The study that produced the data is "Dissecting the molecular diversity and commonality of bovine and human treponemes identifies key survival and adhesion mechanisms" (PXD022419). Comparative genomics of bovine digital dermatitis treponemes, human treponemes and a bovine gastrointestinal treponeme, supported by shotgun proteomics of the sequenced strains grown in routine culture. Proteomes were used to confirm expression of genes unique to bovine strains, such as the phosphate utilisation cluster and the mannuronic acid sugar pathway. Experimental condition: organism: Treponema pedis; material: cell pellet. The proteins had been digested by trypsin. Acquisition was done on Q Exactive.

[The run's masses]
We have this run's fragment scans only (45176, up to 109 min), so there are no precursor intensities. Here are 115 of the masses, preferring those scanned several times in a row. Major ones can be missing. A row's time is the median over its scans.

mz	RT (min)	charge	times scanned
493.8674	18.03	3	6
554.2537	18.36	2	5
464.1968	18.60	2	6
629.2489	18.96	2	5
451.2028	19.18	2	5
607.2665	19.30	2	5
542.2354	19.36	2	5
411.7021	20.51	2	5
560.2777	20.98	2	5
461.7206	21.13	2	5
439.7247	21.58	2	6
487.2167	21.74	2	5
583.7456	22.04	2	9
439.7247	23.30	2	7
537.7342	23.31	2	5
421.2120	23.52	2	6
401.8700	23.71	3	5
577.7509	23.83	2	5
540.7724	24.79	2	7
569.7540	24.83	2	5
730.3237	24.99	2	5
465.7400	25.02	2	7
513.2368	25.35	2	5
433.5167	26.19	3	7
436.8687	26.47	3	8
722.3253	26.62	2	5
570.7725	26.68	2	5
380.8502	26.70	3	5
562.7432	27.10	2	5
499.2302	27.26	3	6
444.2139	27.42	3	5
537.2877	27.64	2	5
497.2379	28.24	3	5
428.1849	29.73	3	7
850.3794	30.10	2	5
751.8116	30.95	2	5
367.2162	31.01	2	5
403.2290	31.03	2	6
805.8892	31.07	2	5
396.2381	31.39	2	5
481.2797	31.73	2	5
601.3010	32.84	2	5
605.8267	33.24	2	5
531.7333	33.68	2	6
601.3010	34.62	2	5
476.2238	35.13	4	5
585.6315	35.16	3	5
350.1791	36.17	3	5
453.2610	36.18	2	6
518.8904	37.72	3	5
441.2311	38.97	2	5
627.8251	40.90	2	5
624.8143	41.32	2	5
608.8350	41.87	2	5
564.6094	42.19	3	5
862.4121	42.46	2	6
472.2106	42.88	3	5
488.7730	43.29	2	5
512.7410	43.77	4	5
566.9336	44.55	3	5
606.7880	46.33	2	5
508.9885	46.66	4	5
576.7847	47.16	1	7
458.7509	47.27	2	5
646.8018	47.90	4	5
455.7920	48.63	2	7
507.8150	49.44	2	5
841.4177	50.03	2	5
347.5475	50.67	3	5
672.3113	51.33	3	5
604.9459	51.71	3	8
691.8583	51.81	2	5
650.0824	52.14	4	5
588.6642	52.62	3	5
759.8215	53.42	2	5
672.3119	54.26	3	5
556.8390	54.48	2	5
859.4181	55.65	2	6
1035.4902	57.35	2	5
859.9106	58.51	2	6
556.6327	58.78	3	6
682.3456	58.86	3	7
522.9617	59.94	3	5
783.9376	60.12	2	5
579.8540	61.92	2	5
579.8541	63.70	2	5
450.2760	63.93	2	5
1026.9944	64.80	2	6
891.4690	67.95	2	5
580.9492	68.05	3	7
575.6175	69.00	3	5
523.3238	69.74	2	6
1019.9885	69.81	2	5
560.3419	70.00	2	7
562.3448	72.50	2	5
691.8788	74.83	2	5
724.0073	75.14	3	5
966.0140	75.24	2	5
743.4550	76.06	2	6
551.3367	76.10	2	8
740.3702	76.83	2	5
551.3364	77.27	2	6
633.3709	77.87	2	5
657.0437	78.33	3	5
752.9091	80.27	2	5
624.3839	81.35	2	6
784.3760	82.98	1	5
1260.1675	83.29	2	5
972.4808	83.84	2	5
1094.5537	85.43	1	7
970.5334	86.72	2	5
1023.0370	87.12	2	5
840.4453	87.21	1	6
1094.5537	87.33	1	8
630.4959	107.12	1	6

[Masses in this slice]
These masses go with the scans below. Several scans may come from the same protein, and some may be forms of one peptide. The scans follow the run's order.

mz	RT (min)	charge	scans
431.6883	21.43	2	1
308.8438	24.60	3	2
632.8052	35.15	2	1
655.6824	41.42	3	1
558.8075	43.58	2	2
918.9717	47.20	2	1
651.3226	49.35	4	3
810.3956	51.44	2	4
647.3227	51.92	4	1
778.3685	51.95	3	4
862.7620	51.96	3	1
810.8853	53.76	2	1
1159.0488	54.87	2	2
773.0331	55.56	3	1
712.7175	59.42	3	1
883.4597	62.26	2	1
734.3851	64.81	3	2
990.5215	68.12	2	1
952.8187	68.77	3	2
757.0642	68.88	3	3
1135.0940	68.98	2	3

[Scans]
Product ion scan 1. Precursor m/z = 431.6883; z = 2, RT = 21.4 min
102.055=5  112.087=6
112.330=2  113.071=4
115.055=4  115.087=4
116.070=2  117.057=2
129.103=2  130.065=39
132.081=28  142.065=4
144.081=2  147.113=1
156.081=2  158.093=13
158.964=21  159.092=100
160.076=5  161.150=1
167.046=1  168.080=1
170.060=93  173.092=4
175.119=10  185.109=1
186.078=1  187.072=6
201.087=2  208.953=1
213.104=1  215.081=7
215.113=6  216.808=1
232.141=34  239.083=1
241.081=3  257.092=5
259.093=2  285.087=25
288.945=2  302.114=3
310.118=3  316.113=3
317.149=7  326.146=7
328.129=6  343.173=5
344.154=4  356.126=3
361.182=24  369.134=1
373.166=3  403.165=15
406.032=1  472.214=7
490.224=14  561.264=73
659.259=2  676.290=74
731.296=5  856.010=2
Matched peaks:
102.055 imm(E)
112.087 imm(R-NH3)
158.093 y1-NH3
159.092 imm(W)
173.092 internal AE-CO
175.119 y1
187.072 internal DA
201.087 internal AE
215.113 y2-NH3
232.141 y2
241.081 internal EE-H2O
259.093 internal EE
302.114 b2
316.113 internal DAE
343.173 y3-H2O
344.154 y3-NH3
361.182 y3
472.214 y4-H2O
490.224 y4
561.264 y5
659.259 y6-NH3
676.290 y6
Matches:
  WDAEEGR (firm)

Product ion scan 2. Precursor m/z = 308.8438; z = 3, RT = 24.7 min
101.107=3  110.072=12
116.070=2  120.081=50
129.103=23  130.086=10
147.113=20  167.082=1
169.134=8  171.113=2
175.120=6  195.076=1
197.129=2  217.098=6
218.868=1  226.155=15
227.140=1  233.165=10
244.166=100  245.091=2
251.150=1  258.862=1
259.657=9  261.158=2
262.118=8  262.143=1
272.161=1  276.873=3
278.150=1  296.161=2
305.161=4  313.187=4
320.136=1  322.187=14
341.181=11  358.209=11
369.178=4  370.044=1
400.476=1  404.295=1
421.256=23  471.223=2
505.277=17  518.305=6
Matched peaks: no assignments
Matches: no confident match

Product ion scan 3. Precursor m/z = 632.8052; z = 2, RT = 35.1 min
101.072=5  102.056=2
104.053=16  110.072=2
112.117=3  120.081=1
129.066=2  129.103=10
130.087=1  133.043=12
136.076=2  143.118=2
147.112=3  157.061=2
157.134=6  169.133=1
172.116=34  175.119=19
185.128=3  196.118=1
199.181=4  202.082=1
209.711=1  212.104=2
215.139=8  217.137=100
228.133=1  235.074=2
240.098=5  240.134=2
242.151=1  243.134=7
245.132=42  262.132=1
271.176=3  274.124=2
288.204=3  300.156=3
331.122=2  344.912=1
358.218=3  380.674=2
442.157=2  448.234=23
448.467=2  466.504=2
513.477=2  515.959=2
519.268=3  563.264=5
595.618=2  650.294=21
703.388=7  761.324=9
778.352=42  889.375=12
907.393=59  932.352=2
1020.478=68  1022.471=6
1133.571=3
Matched peaks:
101.072 imm(Q)
102.056 imm(E)
104.053 imm(M)
133.043 imm(C(cam))
175.119 y1
215.139 internal IE-CO
217.137 a2
243.134 internal IE
245.132 b2
271.176 y2-NH3
274.124 internal C(+57.02)I
288.204 y2
358.218 b3
380.674 y6-H2O(2+)
448.234 y3
563.264 y4
650.294 y5
761.324 y6-NH3
778.352 y6
907.393 y7
1020.478 y8
1133.571 y9
Matches:
  MIIEQSDC(+57.02)IR (firm)

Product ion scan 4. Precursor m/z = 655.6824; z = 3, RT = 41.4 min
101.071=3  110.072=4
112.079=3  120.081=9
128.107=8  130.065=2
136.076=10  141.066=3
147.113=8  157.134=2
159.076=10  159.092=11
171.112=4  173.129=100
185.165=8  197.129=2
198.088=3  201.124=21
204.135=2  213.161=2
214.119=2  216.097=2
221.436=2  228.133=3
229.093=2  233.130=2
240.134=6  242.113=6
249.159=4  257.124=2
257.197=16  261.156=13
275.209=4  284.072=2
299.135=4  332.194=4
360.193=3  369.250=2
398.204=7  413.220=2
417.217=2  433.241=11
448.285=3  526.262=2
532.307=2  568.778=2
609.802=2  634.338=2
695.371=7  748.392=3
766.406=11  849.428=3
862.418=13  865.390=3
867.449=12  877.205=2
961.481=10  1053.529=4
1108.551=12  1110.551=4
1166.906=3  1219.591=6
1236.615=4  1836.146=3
Matched peaks:
101.071 imm(Q)
120.081 imm(F)
141.066 internal GT-H2O
147.113 y1
159.076 internal GT
171.112 internal IG
173.129 a2
198.088 internal NT-H2O
201.124 b2
214.119 internal VN
216.097 internal NT
228.133 internal VQ
229.093 internal NN
257.197 y2-H2O
275.209 y2
609.802 y10-H2O(2+)
634.338 y5
748.392 y6
862.418 y7
961.481 y8
1108.551 y9
1219.591 y10-NH3
1236.615 y10
Matches:
  SIIGTGTVQFVNNTEEKK (firm)
Probable co-eluting peptide: TVLSHVETLAGGK/2 at m/z 656.37, with y2 204.135, y3 261.156, y4 332.194, b7 766.406, b8 867.449

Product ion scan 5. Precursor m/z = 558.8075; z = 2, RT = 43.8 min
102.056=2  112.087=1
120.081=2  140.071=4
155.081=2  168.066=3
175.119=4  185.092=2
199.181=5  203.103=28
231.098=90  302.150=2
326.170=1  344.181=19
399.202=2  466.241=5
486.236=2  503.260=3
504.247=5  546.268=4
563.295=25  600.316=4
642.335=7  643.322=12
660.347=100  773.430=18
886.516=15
Matched peaks:
102.056 a1
120.081 imm(F)
203.103 a2
231.098 b2
326.170 b3-H2O
344.181 b3
399.202 y3
546.268 y4
773.430 y6
886.516 y7
Matches:
  ETIKVFHDK (good)

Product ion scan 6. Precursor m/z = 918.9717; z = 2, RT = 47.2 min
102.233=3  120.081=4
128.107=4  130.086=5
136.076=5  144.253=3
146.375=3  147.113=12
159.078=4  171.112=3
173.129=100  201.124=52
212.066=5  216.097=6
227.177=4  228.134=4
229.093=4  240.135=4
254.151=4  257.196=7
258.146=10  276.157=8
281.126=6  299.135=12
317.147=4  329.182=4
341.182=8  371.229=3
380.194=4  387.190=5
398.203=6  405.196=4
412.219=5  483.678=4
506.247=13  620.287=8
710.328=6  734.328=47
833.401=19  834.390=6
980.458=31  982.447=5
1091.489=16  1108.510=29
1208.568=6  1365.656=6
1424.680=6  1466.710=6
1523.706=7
Compared with scan 4, the neutral mass is about 128.10 Da lighter. The peaks in common include that scan's b2 and y1. Shifted by that mass: scan 4's y5 to 506.247 (y4 here), y6 to 620.287 (y5 here), y7 to 734.328 (y6 here), y8 to 833.401 (y7 here), y9 to 980.458 (y8 here).
Matched peaks:
120.081 imm(F)
130.086 y1-NH3
147.113 y1
159.078 internal GT
171.112 internal IG
173.129 a2
201.124 b2
216.097 internal NT
227.177 internal II
228.134 internal VQ
229.093 internal NN
258.146 y2-H2O
276.157 y2
317.147 internal GTGT
329.182 internal TVQ
371.229 b4
387.190 y3-H2O
405.196 y3
506.247 y4
620.287 y5
734.328 y6
833.401 y7
980.458 y8
1091.489 y9-NH3
1108.510 y9
1365.656 y12
1466.710 y13
1523.706 y14
Matches:
  SIIGTGTVQFVNNTEEK (firm)

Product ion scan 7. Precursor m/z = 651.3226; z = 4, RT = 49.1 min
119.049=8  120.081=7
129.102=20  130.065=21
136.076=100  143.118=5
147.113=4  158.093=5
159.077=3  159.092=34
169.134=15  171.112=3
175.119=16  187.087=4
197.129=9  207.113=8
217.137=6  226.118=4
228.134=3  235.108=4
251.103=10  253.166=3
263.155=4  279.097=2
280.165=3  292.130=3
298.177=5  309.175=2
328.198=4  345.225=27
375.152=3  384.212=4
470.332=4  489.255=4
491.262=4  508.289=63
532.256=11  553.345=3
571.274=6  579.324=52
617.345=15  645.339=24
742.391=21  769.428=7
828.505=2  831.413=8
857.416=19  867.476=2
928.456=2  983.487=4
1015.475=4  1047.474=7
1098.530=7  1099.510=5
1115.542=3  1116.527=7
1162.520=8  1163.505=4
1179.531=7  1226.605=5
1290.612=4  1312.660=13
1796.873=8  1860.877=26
Matched peaks:
136.076 imm(Y)
143.118 internal GI-CO
158.093 y1-NH3
159.077 internal SA
159.092 imm(W)
169.134 internal PV-CO
171.112 internal GI
175.119 y1
197.129 internal PV
207.113 internal YA-CO
235.108 internal YA
251.103 internal DY-CO
253.166 b2-NH3
279.097 internal DY
280.165 internal PVT-H2O
292.130 internal AYG
298.177 internal PVT
328.198 y3-NH3
345.225 y3
375.152 internal TSAD
491.262 y4-NH3
508.289 y4
532.256 b4
571.274 internal PVTSAD
579.324 y5
617.345 a5
645.339 b5
742.391 y6
831.413 b6
857.416 y7
928.456 y8
1015.475 y9
1098.530 y10-H2O
1099.510 y10-NH3
1116.527 y10
1162.520 b9
1290.612 b10
1312.660 y12
1796.873 b16-CH4SO
1860.877 b16
Matches:
  LRDM(+15.99)IWTDDKPVTSADYAYGIR (firm)

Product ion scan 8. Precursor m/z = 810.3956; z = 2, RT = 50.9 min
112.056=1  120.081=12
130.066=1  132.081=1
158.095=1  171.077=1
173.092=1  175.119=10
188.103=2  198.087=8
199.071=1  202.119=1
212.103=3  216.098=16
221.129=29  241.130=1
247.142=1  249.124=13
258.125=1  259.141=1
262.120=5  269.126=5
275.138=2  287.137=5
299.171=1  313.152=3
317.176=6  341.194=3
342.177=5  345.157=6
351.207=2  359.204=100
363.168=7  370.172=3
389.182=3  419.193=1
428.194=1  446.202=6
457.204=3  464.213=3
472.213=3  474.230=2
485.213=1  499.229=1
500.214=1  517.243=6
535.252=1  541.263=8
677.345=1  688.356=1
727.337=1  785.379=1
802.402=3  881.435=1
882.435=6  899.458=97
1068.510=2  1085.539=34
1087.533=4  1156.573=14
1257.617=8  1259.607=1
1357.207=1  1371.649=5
Matched peaks:
120.081 imm(F)
158.095 y1-NH3
173.092 internal TA
175.119 y1
188.103 internal NT-CO
198.087 internal NT-H2O
212.103 internal PN
216.098 internal NT
221.129 a2
249.124 b2
258.125 internal AW
262.120 internal FN
269.126 internal NTA-H2O
287.137 internal NTA
313.152 internal PNT
341.194 y3-H2O
342.177 y3-NH3
345.157 b3-H2O
359.204 y3
363.168 b3
446.202 b4-H2O
457.204 y4-NH3
464.213 b4
474.230 y4
499.229 internal WPNT
517.243 b5-H2O
535.252 b5
541.263 internal PNTLD
688.356 y6
785.379 y7-NH3
802.402 y7
881.435 y8-H2O
882.435 y8-NH3
899.458 y8
1068.510 y9-NH3
1085.539 y9
1156.573 y10
1257.617 y11
1371.649 y12
Matches:
  TFNTAWPNTLDPSR (firm)

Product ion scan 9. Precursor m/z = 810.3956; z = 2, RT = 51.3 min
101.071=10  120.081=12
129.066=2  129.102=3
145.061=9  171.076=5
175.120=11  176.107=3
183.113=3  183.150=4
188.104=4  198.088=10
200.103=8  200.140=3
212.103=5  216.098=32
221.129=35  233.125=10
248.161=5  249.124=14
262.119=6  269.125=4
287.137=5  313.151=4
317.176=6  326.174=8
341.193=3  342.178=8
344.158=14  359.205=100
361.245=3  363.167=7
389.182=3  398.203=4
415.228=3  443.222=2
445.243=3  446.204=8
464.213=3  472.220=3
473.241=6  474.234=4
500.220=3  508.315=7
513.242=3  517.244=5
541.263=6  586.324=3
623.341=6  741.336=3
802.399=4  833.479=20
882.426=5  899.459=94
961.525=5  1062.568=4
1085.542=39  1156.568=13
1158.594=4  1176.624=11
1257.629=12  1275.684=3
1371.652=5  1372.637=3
Same precursor as scan 8 and at about the same time. The peaks in common include that scan's y3, y4, y7, y8, y9, y10, y11 and y12.
Matched peaks:
120.081 imm(F)
175.120 y1
188.104 internal NT-CO
198.088 internal NT-H2O
212.103 internal PN
216.098 internal NT
221.129 a2
249.124 b2
262.119 internal FN
269.125 internal NTA-H2O
287.137 internal NTA
313.151 internal PNT
326.174 internal LDP
341.193 y3-H2O
342.178 y3-NH3
359.205 y3
363.167 b3
446.204 b4-H2O
464.213 b4
474.234 y4
517.244 b5-H2O
541.263 internal PNTLD
802.399 y7
882.426 y8-NH3
899.459 y8
1085.542 y9
1156.568 y10
1257.629 y11
1371.652 y12
Matches:
  TFNTAWPNTLDPSR (firm)

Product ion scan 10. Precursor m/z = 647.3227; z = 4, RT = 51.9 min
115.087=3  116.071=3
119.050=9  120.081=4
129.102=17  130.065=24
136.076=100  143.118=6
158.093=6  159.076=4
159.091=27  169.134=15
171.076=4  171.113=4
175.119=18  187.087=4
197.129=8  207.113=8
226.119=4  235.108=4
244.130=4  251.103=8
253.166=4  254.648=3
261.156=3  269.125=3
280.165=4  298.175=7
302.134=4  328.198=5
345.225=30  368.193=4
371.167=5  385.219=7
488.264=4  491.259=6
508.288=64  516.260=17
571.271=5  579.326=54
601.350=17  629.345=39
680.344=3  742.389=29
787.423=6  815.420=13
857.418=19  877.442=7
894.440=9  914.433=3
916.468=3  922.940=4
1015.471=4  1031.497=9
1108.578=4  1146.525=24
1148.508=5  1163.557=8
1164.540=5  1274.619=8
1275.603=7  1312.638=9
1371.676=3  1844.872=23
Relative to scan 7, the neutral mass is about 16.00 Da lighter. Recurring here: that scan's y1, y3, y4, y5, y6, y7 and y12. Shifted by that mass: that scan's b4 to 516.260, b5 to 629.345, b6 to 815.420, b9 to 1146.525, b10 to 1274.619.
Matched peaks:
136.076 imm(Y)
143.118 internal GI-CO
158.093 y1-NH3
159.076 internal SA
159.091 imm(W)
169.134 internal PV-CO
171.113 internal GI
175.119 y1
197.129 internal PV
207.113 internal YA-CO
235.108 internal YA
244.130 internal DK
253.166 b2-NH3
254.648 y4(2+)
280.165 internal PVT-H2O
298.175 internal PVT
328.198 y3-NH3
345.225 y3
368.193 b3-NH3
385.219 b3
488.264 a4
491.259 y4-NH3
508.288 y4
516.260 b4
571.271 internal PVTSAD
579.326 y5
601.350 a5
629.345 b5
742.389 y6
787.423 a6
815.420 b6
857.418 y7
914.433 b16-NH3(2+)
916.468 b7
922.940 b16(2+)
1031.497 b8
1146.525 b9
1274.619 b10
1312.638 y12
1371.676 b11
1844.872 b16
Matches:
  LRDMIWTDDKPVTSADYAYGIR (firm)

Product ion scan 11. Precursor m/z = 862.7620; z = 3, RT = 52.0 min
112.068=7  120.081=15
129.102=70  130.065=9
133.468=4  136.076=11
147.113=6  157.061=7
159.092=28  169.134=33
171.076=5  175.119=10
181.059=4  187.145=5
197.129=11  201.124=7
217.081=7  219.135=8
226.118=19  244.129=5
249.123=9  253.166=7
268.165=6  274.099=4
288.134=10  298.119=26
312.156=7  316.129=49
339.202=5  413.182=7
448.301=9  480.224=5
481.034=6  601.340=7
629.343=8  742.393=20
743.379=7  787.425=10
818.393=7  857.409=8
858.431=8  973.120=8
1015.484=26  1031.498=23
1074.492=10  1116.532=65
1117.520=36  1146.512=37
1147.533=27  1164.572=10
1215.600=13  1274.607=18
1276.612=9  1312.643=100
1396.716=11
Same neutral mass as scan 10, at another charge and at about the same time. The peaks in common include scan 10's b5, b8, b9, b10, y1, y6, y7 and y12.
Matched peaks:
136.076 imm(Y)
159.092 imm(W)
169.134 internal PV-CO
175.119 y1
197.129 internal PV
201.124 internal VT
217.081 internal TD
244.129 internal DK
253.166 b2-NH3
288.134 internal WT
629.343 b5
742.393 y6
857.409 y7
1015.484 y9
1031.498 b8
1116.532 y10
1146.512 b9
1215.600 y11
1274.607 b10
1312.643 y12
Matches:
  LRDMIWTDDKPVTSADYAYGIR (good)

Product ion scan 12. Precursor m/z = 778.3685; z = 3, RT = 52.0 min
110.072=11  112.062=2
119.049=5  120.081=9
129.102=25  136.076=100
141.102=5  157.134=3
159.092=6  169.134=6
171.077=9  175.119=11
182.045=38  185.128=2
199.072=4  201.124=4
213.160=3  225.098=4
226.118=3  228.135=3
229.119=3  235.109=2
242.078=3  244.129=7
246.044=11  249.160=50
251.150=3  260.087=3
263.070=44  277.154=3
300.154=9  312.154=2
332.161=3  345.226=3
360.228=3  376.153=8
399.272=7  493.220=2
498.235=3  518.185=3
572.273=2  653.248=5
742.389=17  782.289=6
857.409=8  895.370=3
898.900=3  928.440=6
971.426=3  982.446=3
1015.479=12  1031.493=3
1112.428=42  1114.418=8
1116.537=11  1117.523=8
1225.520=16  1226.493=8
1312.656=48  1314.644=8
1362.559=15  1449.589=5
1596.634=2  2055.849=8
Against scan 7, the neutral mass is about 269.18 Da lighter. The peaks in common include scan 7's y1, y3, y6, y7, y8, y9, y10 and y12. Shifted by that mass: that scan's b5 to 376.153 (b3 here).
Matched peaks:
136.076 imm(Y)
159.092 imm(W)
175.119 y1
199.072 b2-CH4SO
201.124 internal VT
235.109 internal YA
244.129 internal DK
263.070 b2
312.154 b3-CH4SO
345.226 y3
376.153 b3
498.235 b4-CH4SO
518.185 internal WTDD
742.389 y6
857.409 y7
928.440 y8
1015.479 y9
1116.537 y10
1312.656 y12
Matches:
  DM(+15.99)IWTDDKPVTSADYAYGIR (firm)

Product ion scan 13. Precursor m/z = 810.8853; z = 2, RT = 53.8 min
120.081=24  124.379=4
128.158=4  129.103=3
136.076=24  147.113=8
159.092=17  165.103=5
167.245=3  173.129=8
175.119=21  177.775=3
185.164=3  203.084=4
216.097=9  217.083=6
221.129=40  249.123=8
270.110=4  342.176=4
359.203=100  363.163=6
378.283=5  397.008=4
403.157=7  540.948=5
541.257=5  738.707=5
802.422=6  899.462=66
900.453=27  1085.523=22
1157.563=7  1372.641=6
Matched peaks: no assignments
Matches: no confident match

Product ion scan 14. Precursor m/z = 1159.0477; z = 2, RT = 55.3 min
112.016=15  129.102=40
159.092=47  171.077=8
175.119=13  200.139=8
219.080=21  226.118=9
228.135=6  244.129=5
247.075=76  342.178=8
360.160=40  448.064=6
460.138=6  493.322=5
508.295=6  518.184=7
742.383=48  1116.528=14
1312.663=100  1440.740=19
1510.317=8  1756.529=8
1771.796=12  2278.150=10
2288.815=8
Against scan 12, the neutral mass is about 16.00 Da lighter. Recurring here: that scan's y1, y6, y10 and y12. Shifted by that mass: scan 12's b3 to 360.160.
Matched peaks:
159.092 imm(W)
175.119 y1
219.080 a2
244.129 internal DK
247.075 b2
360.160 b3
508.295 y4
742.383 y6
1116.528 y10
1312.663 y12
1440.740 y13
Matches:
  DMIWTDDKPVTSADYAYGIR (good)

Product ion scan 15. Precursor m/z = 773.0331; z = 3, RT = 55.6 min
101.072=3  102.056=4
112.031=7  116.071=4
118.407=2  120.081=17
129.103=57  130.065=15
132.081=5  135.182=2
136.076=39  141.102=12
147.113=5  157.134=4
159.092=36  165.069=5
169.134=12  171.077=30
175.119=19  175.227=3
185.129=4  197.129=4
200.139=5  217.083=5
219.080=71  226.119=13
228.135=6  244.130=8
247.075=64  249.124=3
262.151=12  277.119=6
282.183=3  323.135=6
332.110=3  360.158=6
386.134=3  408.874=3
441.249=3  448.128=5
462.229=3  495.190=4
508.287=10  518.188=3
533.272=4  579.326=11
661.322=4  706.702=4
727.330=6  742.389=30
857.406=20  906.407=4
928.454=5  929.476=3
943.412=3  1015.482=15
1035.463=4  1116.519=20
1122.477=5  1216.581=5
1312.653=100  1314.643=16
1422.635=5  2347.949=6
Same neutral mass as scan 14, in a different charge state and at about the same time. Shared peaks include scan 14's b2, b3, y1, y4, y6, y10 and y12.
Matched peaks:
136.076 imm(Y)
159.092 imm(W)
169.134 internal PV-CO
175.119 y1
197.129 internal PV
217.083 internal TD
219.080 a2
244.130 internal DK
247.075 b2
332.110 internal TDD
360.158 b3
508.287 y4
518.188 internal WTDD
579.326 y5
742.389 y6
857.406 y7
928.454 y8
1015.482 y9
1116.519 y10
1312.653 y12
Matches:
  DMIWTDDKPVTSADYAYGIR (firm)

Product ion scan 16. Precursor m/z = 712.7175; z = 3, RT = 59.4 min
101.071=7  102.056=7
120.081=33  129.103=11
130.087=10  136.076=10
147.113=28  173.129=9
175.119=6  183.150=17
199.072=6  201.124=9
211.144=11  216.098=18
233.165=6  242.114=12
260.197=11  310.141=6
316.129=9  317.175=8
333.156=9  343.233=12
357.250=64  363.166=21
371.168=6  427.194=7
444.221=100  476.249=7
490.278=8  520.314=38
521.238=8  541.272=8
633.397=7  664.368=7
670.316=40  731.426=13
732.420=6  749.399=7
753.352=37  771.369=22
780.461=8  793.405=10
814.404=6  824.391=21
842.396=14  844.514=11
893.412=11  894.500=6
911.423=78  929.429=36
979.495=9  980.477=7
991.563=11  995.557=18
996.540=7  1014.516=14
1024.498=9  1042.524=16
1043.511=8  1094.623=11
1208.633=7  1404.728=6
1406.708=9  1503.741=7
Matched peaks:
102.056 imm(E)
120.081 imm(F)
129.103 y1-H2O
130.087 y1-NH3
136.076 imm(Y)
147.113 y1
173.129 internal SL-CO
183.150 internal PL-CO
201.124 internal SL
211.144 internal PL
216.098 internal TN
260.197 y2
357.250 y3
363.166 internal TNF
427.194 b4-NH3
444.221 b4
476.249 internal TNFI
520.314 y4
541.272 b5
633.397 y5
670.316 b6
753.352 b7-H2O
771.369 b7
780.461 y6
814.404 a8
824.391 b8-H2O
842.396 b8
894.500 y7
911.423 b9-H2O
929.429 b9
995.557 y8
1014.516 a10
1024.498 b10-H2O
1042.524 b10
1094.623 y9
1503.741 b14
Matches:
  RTADPETASLVTNFIYPLK (firm)
Probable co-eluting peptide: QGFLWEAYSPVK/2 at m/z 712.87, with b3 333.156, y3 343.233, y6 664.368, y7 793.405, y8 979.495

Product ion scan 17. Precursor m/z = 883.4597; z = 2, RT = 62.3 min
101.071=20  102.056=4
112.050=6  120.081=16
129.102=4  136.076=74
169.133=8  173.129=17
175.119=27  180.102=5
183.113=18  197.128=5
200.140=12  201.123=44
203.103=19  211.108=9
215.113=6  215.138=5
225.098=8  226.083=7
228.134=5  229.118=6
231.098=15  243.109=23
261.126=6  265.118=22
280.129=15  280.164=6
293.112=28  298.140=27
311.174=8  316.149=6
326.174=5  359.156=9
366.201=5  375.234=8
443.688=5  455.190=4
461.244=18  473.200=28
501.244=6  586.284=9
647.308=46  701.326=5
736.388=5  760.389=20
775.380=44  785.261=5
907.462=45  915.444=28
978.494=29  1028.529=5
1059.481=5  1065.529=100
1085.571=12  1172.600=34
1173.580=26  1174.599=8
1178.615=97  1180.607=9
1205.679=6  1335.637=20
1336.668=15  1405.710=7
Matched peaks: no assignments
Matches: no peptide assigned
Seems to contain ions of: TEQNILSAFIGESQAR/2 at m/z 882.45, with y1 175.119, b2 231.098, b3 359.156, y4 461.244, b4 473.200, b5 586.284, y6 647.308, y7 760.389, y8 907.462, y9 978.494, y10 1065.529, y11 1178.615

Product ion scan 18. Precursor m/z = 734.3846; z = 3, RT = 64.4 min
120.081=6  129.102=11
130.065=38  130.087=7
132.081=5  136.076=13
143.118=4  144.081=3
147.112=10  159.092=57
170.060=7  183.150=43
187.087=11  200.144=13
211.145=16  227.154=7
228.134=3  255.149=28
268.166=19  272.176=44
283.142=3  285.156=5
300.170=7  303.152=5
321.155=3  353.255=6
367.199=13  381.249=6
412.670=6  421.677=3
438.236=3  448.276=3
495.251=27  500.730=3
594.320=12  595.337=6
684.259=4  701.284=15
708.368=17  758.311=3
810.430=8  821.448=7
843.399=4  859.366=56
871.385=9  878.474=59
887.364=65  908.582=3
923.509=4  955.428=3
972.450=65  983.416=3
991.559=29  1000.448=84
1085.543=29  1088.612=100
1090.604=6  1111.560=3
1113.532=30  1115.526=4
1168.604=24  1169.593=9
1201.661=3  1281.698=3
Matched peaks: no assignments
Matches: not identified

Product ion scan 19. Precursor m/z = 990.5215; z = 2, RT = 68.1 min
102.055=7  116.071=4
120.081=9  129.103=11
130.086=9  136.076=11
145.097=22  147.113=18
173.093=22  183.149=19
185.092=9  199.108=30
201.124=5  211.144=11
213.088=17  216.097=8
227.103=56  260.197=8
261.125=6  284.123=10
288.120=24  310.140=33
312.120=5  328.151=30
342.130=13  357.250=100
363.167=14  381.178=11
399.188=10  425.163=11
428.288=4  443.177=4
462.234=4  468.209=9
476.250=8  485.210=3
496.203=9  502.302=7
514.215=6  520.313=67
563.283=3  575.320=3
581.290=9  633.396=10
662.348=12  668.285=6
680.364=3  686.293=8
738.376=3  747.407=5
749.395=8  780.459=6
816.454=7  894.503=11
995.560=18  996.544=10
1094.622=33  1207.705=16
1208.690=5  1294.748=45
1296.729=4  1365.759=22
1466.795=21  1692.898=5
Against scan 16, the neutral mass is about 156.10 Da lighter. The peaks in common include that scan's y2, y3, y4, y5, y6, y7, y8 and y9. Shifted by that mass: scan 16's b4 to 288.120 (b3 here), b6 to 514.215 (b5 here), b8 to 686.293 (b7 here).
Matched peaks:
102.055 imm(E)
120.081 imm(F)
129.103 y1-H2O
130.086 y1-NH3
136.076 imm(Y)
145.097 a2
147.113 y1
173.093 b2
183.149 internal PL-CO
185.092 internal DP-CO
199.108 internal PE-CO
201.124 internal SL
211.144 internal PL
213.088 internal DP
216.097 internal TN
227.103 internal PE
260.197 y2
261.125 internal YP
284.123 internal ADP
288.120 b3
310.140 internal PET-H2O
328.151 internal PET
342.130 internal DPE
357.250 y3
363.167 internal TNF
399.188 internal PETA
443.177 internal DPET
462.234 internal VTNF
476.250 internal TNFI
496.203 b5-H2O
502.302 y4-H2O
514.215 b5
520.313 y4
633.396 y5
668.285 b7-H2O
686.293 b7
780.459 y6
894.503 y7
995.560 y8
1094.622 y9
1207.705 y10
1294.748 y11
1365.759 y12
1692.898 y15
Matches:
  TADPETASLVTNFIYPLK (firm)

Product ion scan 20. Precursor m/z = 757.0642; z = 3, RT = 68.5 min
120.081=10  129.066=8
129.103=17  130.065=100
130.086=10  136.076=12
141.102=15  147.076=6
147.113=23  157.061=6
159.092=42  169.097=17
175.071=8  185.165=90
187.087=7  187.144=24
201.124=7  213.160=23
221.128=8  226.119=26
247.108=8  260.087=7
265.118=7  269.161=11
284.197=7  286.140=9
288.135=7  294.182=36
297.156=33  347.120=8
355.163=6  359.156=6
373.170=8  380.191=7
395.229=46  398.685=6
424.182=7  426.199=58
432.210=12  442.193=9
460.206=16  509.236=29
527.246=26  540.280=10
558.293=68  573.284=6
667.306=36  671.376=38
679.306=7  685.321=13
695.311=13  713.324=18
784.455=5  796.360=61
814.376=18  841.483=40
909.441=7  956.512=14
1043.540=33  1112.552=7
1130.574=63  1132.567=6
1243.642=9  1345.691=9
Matched peaks:
120.081 imm(F)
129.066 internal AG
129.103 y1-H2O
130.086 y1-NH3
136.076 imm(Y)
141.102 internal PA-CO
147.076 internal SS-CO
147.113 y1
157.061 internal SS-H2O
159.092 imm(W)
169.097 internal PA
175.071 internal SS
185.165 a2
201.124 internal IS
213.160 b2
226.119 internal PAG
247.108 internal YT-H2O
260.087 internal SDG
265.118 internal YT
284.197 internal GLI
286.140 internal DGL
288.135 internal TW
294.182 y2
297.156 internal PAGA
347.120 internal SSDG
359.156 internal GAET
373.170 internal SDGL
395.229 y3
426.199 internal PAGAE
527.246 internal PAGAET
540.280 y4-H2O
558.293 y4
671.376 y5
784.455 y6
841.483 y7
956.512 y8
1043.540 y9
1130.574 y10
Matches:
  LVPAGAETWTISSDGLIYTFK (firm)

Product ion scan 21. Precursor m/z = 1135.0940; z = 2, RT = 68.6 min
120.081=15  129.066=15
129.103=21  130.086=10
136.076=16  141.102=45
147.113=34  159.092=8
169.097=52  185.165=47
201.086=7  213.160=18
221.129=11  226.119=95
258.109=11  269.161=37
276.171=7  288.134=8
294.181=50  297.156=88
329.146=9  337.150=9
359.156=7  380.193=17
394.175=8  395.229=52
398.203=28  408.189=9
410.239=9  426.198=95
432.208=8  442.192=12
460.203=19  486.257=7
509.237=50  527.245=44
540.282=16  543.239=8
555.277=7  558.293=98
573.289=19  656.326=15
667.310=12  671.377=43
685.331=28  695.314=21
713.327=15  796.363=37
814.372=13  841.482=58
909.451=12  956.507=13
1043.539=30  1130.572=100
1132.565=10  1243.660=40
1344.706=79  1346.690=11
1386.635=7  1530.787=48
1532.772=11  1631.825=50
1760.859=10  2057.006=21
Same neutral mass as scan 20, at another charge and at about the same time. Shared peaks include that scan's y2, y3, y4, y5, y7, y8, y9 and y10.
Matched peaks:
120.081 imm(F)
129.066 internal AG
129.103 y1-H2O
130.086 y1-NH3
136.076 imm(Y)
141.102 internal PA-CO
147.113 y1
159.092 imm(W)
169.097 internal PA
185.165 a2
201.086 internal AE
213.160 b2
226.119 internal PAG
258.109 internal GAE
276.171 y2-H2O
288.134 internal TW
294.181 y2
297.156 internal PAGA
329.146 internal AGAE
359.156 internal GAET
395.229 y3
426.198 internal PAGAE
527.245 internal PAGAET
540.282 y4-H2O
558.293 y4
671.377 y5
841.482 y7
956.507 y8
1043.539 y9
1130.572 y10
1243.660 y11
1344.706 y12
1530.787 y13
1631.825 y14
Matches:
  LVPAGAETWTISSDGLIYTFK (firm)

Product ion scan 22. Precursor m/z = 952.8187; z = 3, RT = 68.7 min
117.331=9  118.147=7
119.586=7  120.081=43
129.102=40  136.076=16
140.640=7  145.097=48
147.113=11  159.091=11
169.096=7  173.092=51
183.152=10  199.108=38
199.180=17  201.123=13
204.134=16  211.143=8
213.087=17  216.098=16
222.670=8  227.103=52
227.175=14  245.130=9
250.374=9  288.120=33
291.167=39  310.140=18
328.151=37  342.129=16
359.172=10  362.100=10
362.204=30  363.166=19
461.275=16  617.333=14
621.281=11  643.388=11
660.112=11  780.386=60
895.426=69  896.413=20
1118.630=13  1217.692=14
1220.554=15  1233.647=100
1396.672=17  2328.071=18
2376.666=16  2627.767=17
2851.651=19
Relative to scan 19, this peptide measures about 876.41 Da heavier. Recurring here: scan 19's b2, b3 and y1. Shifted by that mass: that scan's y3 to 1233.647 (y12 here).
Matched peaks:
120.081 imm(F)
129.102 y1-H2O
136.076 imm(Y)
145.097 a2
147.113 y1
173.092 b2
199.108 internal PE-CO
201.123 internal SL
204.134 y2
211.143 internal PL
213.087 internal DP
216.098 internal TN
227.103 internal PE
288.120 b3
291.167 y3
310.140 internal PET-H2O
328.151 internal PET
342.129 internal DPE
362.204 y4
363.166 internal TNF
461.275 y5
617.333 y12(2+)
780.386 y8
895.426 y9
1233.647 y12
Matches:
  TADPETASLVTNFIYPLKN(+0.98)GFDVASGK (good)

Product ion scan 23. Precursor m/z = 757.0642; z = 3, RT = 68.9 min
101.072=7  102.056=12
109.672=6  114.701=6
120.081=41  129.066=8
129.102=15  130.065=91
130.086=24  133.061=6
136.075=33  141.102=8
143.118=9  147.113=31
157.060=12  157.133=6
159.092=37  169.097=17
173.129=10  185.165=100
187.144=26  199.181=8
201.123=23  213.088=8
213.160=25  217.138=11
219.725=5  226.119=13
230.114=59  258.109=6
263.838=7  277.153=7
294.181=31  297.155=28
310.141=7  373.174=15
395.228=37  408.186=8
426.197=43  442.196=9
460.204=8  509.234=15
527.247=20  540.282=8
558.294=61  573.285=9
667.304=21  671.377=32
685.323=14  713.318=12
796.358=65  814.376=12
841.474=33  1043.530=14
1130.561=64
Same precursor as scan 20 and at about the same time. Shared peaks include scan 20's y1, y2, y3, y4, y5, y7, y9 and y10.
Matched peaks:
101.072 internal AG-CO
102.056 imm(E)
120.081 imm(F)
129.066 internal AG
129.102 y1-H2O
130.086 y1-NH3
136.075 imm(Y)
141.102 internal PA-CO
147.113 y1
159.092 imm(W)
169.097 internal PA
173.129 internal IS-CO
185.165 a2
201.123 internal IS
213.160 b2
226.119 internal PAG
258.109 internal GAE
277.153 y2-NH3
294.181 y2
297.155 internal PAGA
373.174 internal SDGL
395.228 y3
426.197 internal PAGAE
527.247 internal PAGAET
540.282 y4-H2O
558.294 y4
671.377 y5
841.474 y7
1043.530 y9
1130.561 y10
Matches:
  LVPAGAETWTISSDGLIYTFK (good)

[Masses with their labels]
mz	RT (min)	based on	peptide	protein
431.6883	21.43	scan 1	WDAEEGR	Oligopeptide ABC transporter substrate-bindingprotein (S6A4N0)
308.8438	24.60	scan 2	not assigned	-
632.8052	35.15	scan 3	MIIEQSDC(+57.02)IR	5-nitroimidazole antibiotic resistance protein (S6A272)
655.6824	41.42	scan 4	SIIGTGTVQFVNNTEEKK	5-nitroimidazole antibiotic resistance protein (S6A272)
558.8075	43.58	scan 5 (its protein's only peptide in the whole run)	ETIKVFHDK	Uncharacterized protein (A0A1H9D1Y9) (rests on one peptide)
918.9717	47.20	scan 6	SIIGTGTVQFVNNTEEK	5-nitroimidazole antibiotic resistance protein (S6A272)
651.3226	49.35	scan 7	LRDM(+15.99)IWTDDKPVTSADYAYGIR	Oligopeptide ABC transporter substrate-bindingprotein (S6A4N0)
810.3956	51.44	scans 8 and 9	TFNTAWPNTLDPSR	Oligopeptide ABC transporter substrate-bindingprotein (S6A4N0)
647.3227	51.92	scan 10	LRDMIWTDDKPVTSADYAYGIR	Oligopeptide ABC transporter substrate-bindingprotein (S6A4N0)
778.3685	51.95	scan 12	DM(+15.99)IWTDDKPVTSADYAYGIR	Oligopeptide ABC transporter substrate-bindingprotein (S6A4N0)
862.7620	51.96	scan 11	LRDMIWTDDKPVTSADYAYGIR	Oligopeptide ABC transporter substrate-bindingprotein (S6A4N0)
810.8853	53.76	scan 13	not assigned	-
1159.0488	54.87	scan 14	DMIWTDDKPVTSADYAYGIR	Oligopeptide ABC transporter substrate-bindingprotein (S6A4N0)
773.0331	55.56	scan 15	DMIWTDDKPVTSADYAYGIR	Oligopeptide ABC transporter substrate-bindingprotein (S6A4N0)
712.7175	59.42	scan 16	RTADPETASLVTNFIYPLK	Oligopeptide ABC transporter substrate-bindingprotein (S6A4N0)
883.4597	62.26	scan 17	not assigned	-
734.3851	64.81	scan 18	not assigned	-
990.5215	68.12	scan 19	TADPETASLVTNFIYPLK	Oligopeptide ABC transporter substrate-bindingprotein (S6A4N0)
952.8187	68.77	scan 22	TADPETASLVTNFIYPLKN(+0.98)GFDVASGK	Oligopeptide ABC transporter substrate-bindingprotein (S6A4N0)
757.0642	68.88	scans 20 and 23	LVPAGAETWTISSDGLIYTFK	Oligopeptide ABC transporter substrate-bindingprotein (S6A4N0)
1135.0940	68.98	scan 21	LVPAGAETWTISSDGLIYTFK	Oligopeptide ABC transporter substrate-bindingprotein (S6A4N0)

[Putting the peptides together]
- Scans 1, 7, 8, 9, 10, 11, 12, 14, 15, 16, 19, 20, 21, 22 and 23: 8 peptides of Oligopeptide ABC transporter substrate-bindingprotein (TPE_2092, S6A4N0, Treponema pedis). These scans cover residues 36-49 and 69-146 of its 546 residues.
- Scans 3, 4 and 6: 3 peptides of 5-nitroimidazole antibiotic resistance protein (TPE_2661, S6A272, Treponema pedis). These scans cover residues 16-25 and 97-114 of its 166 residues.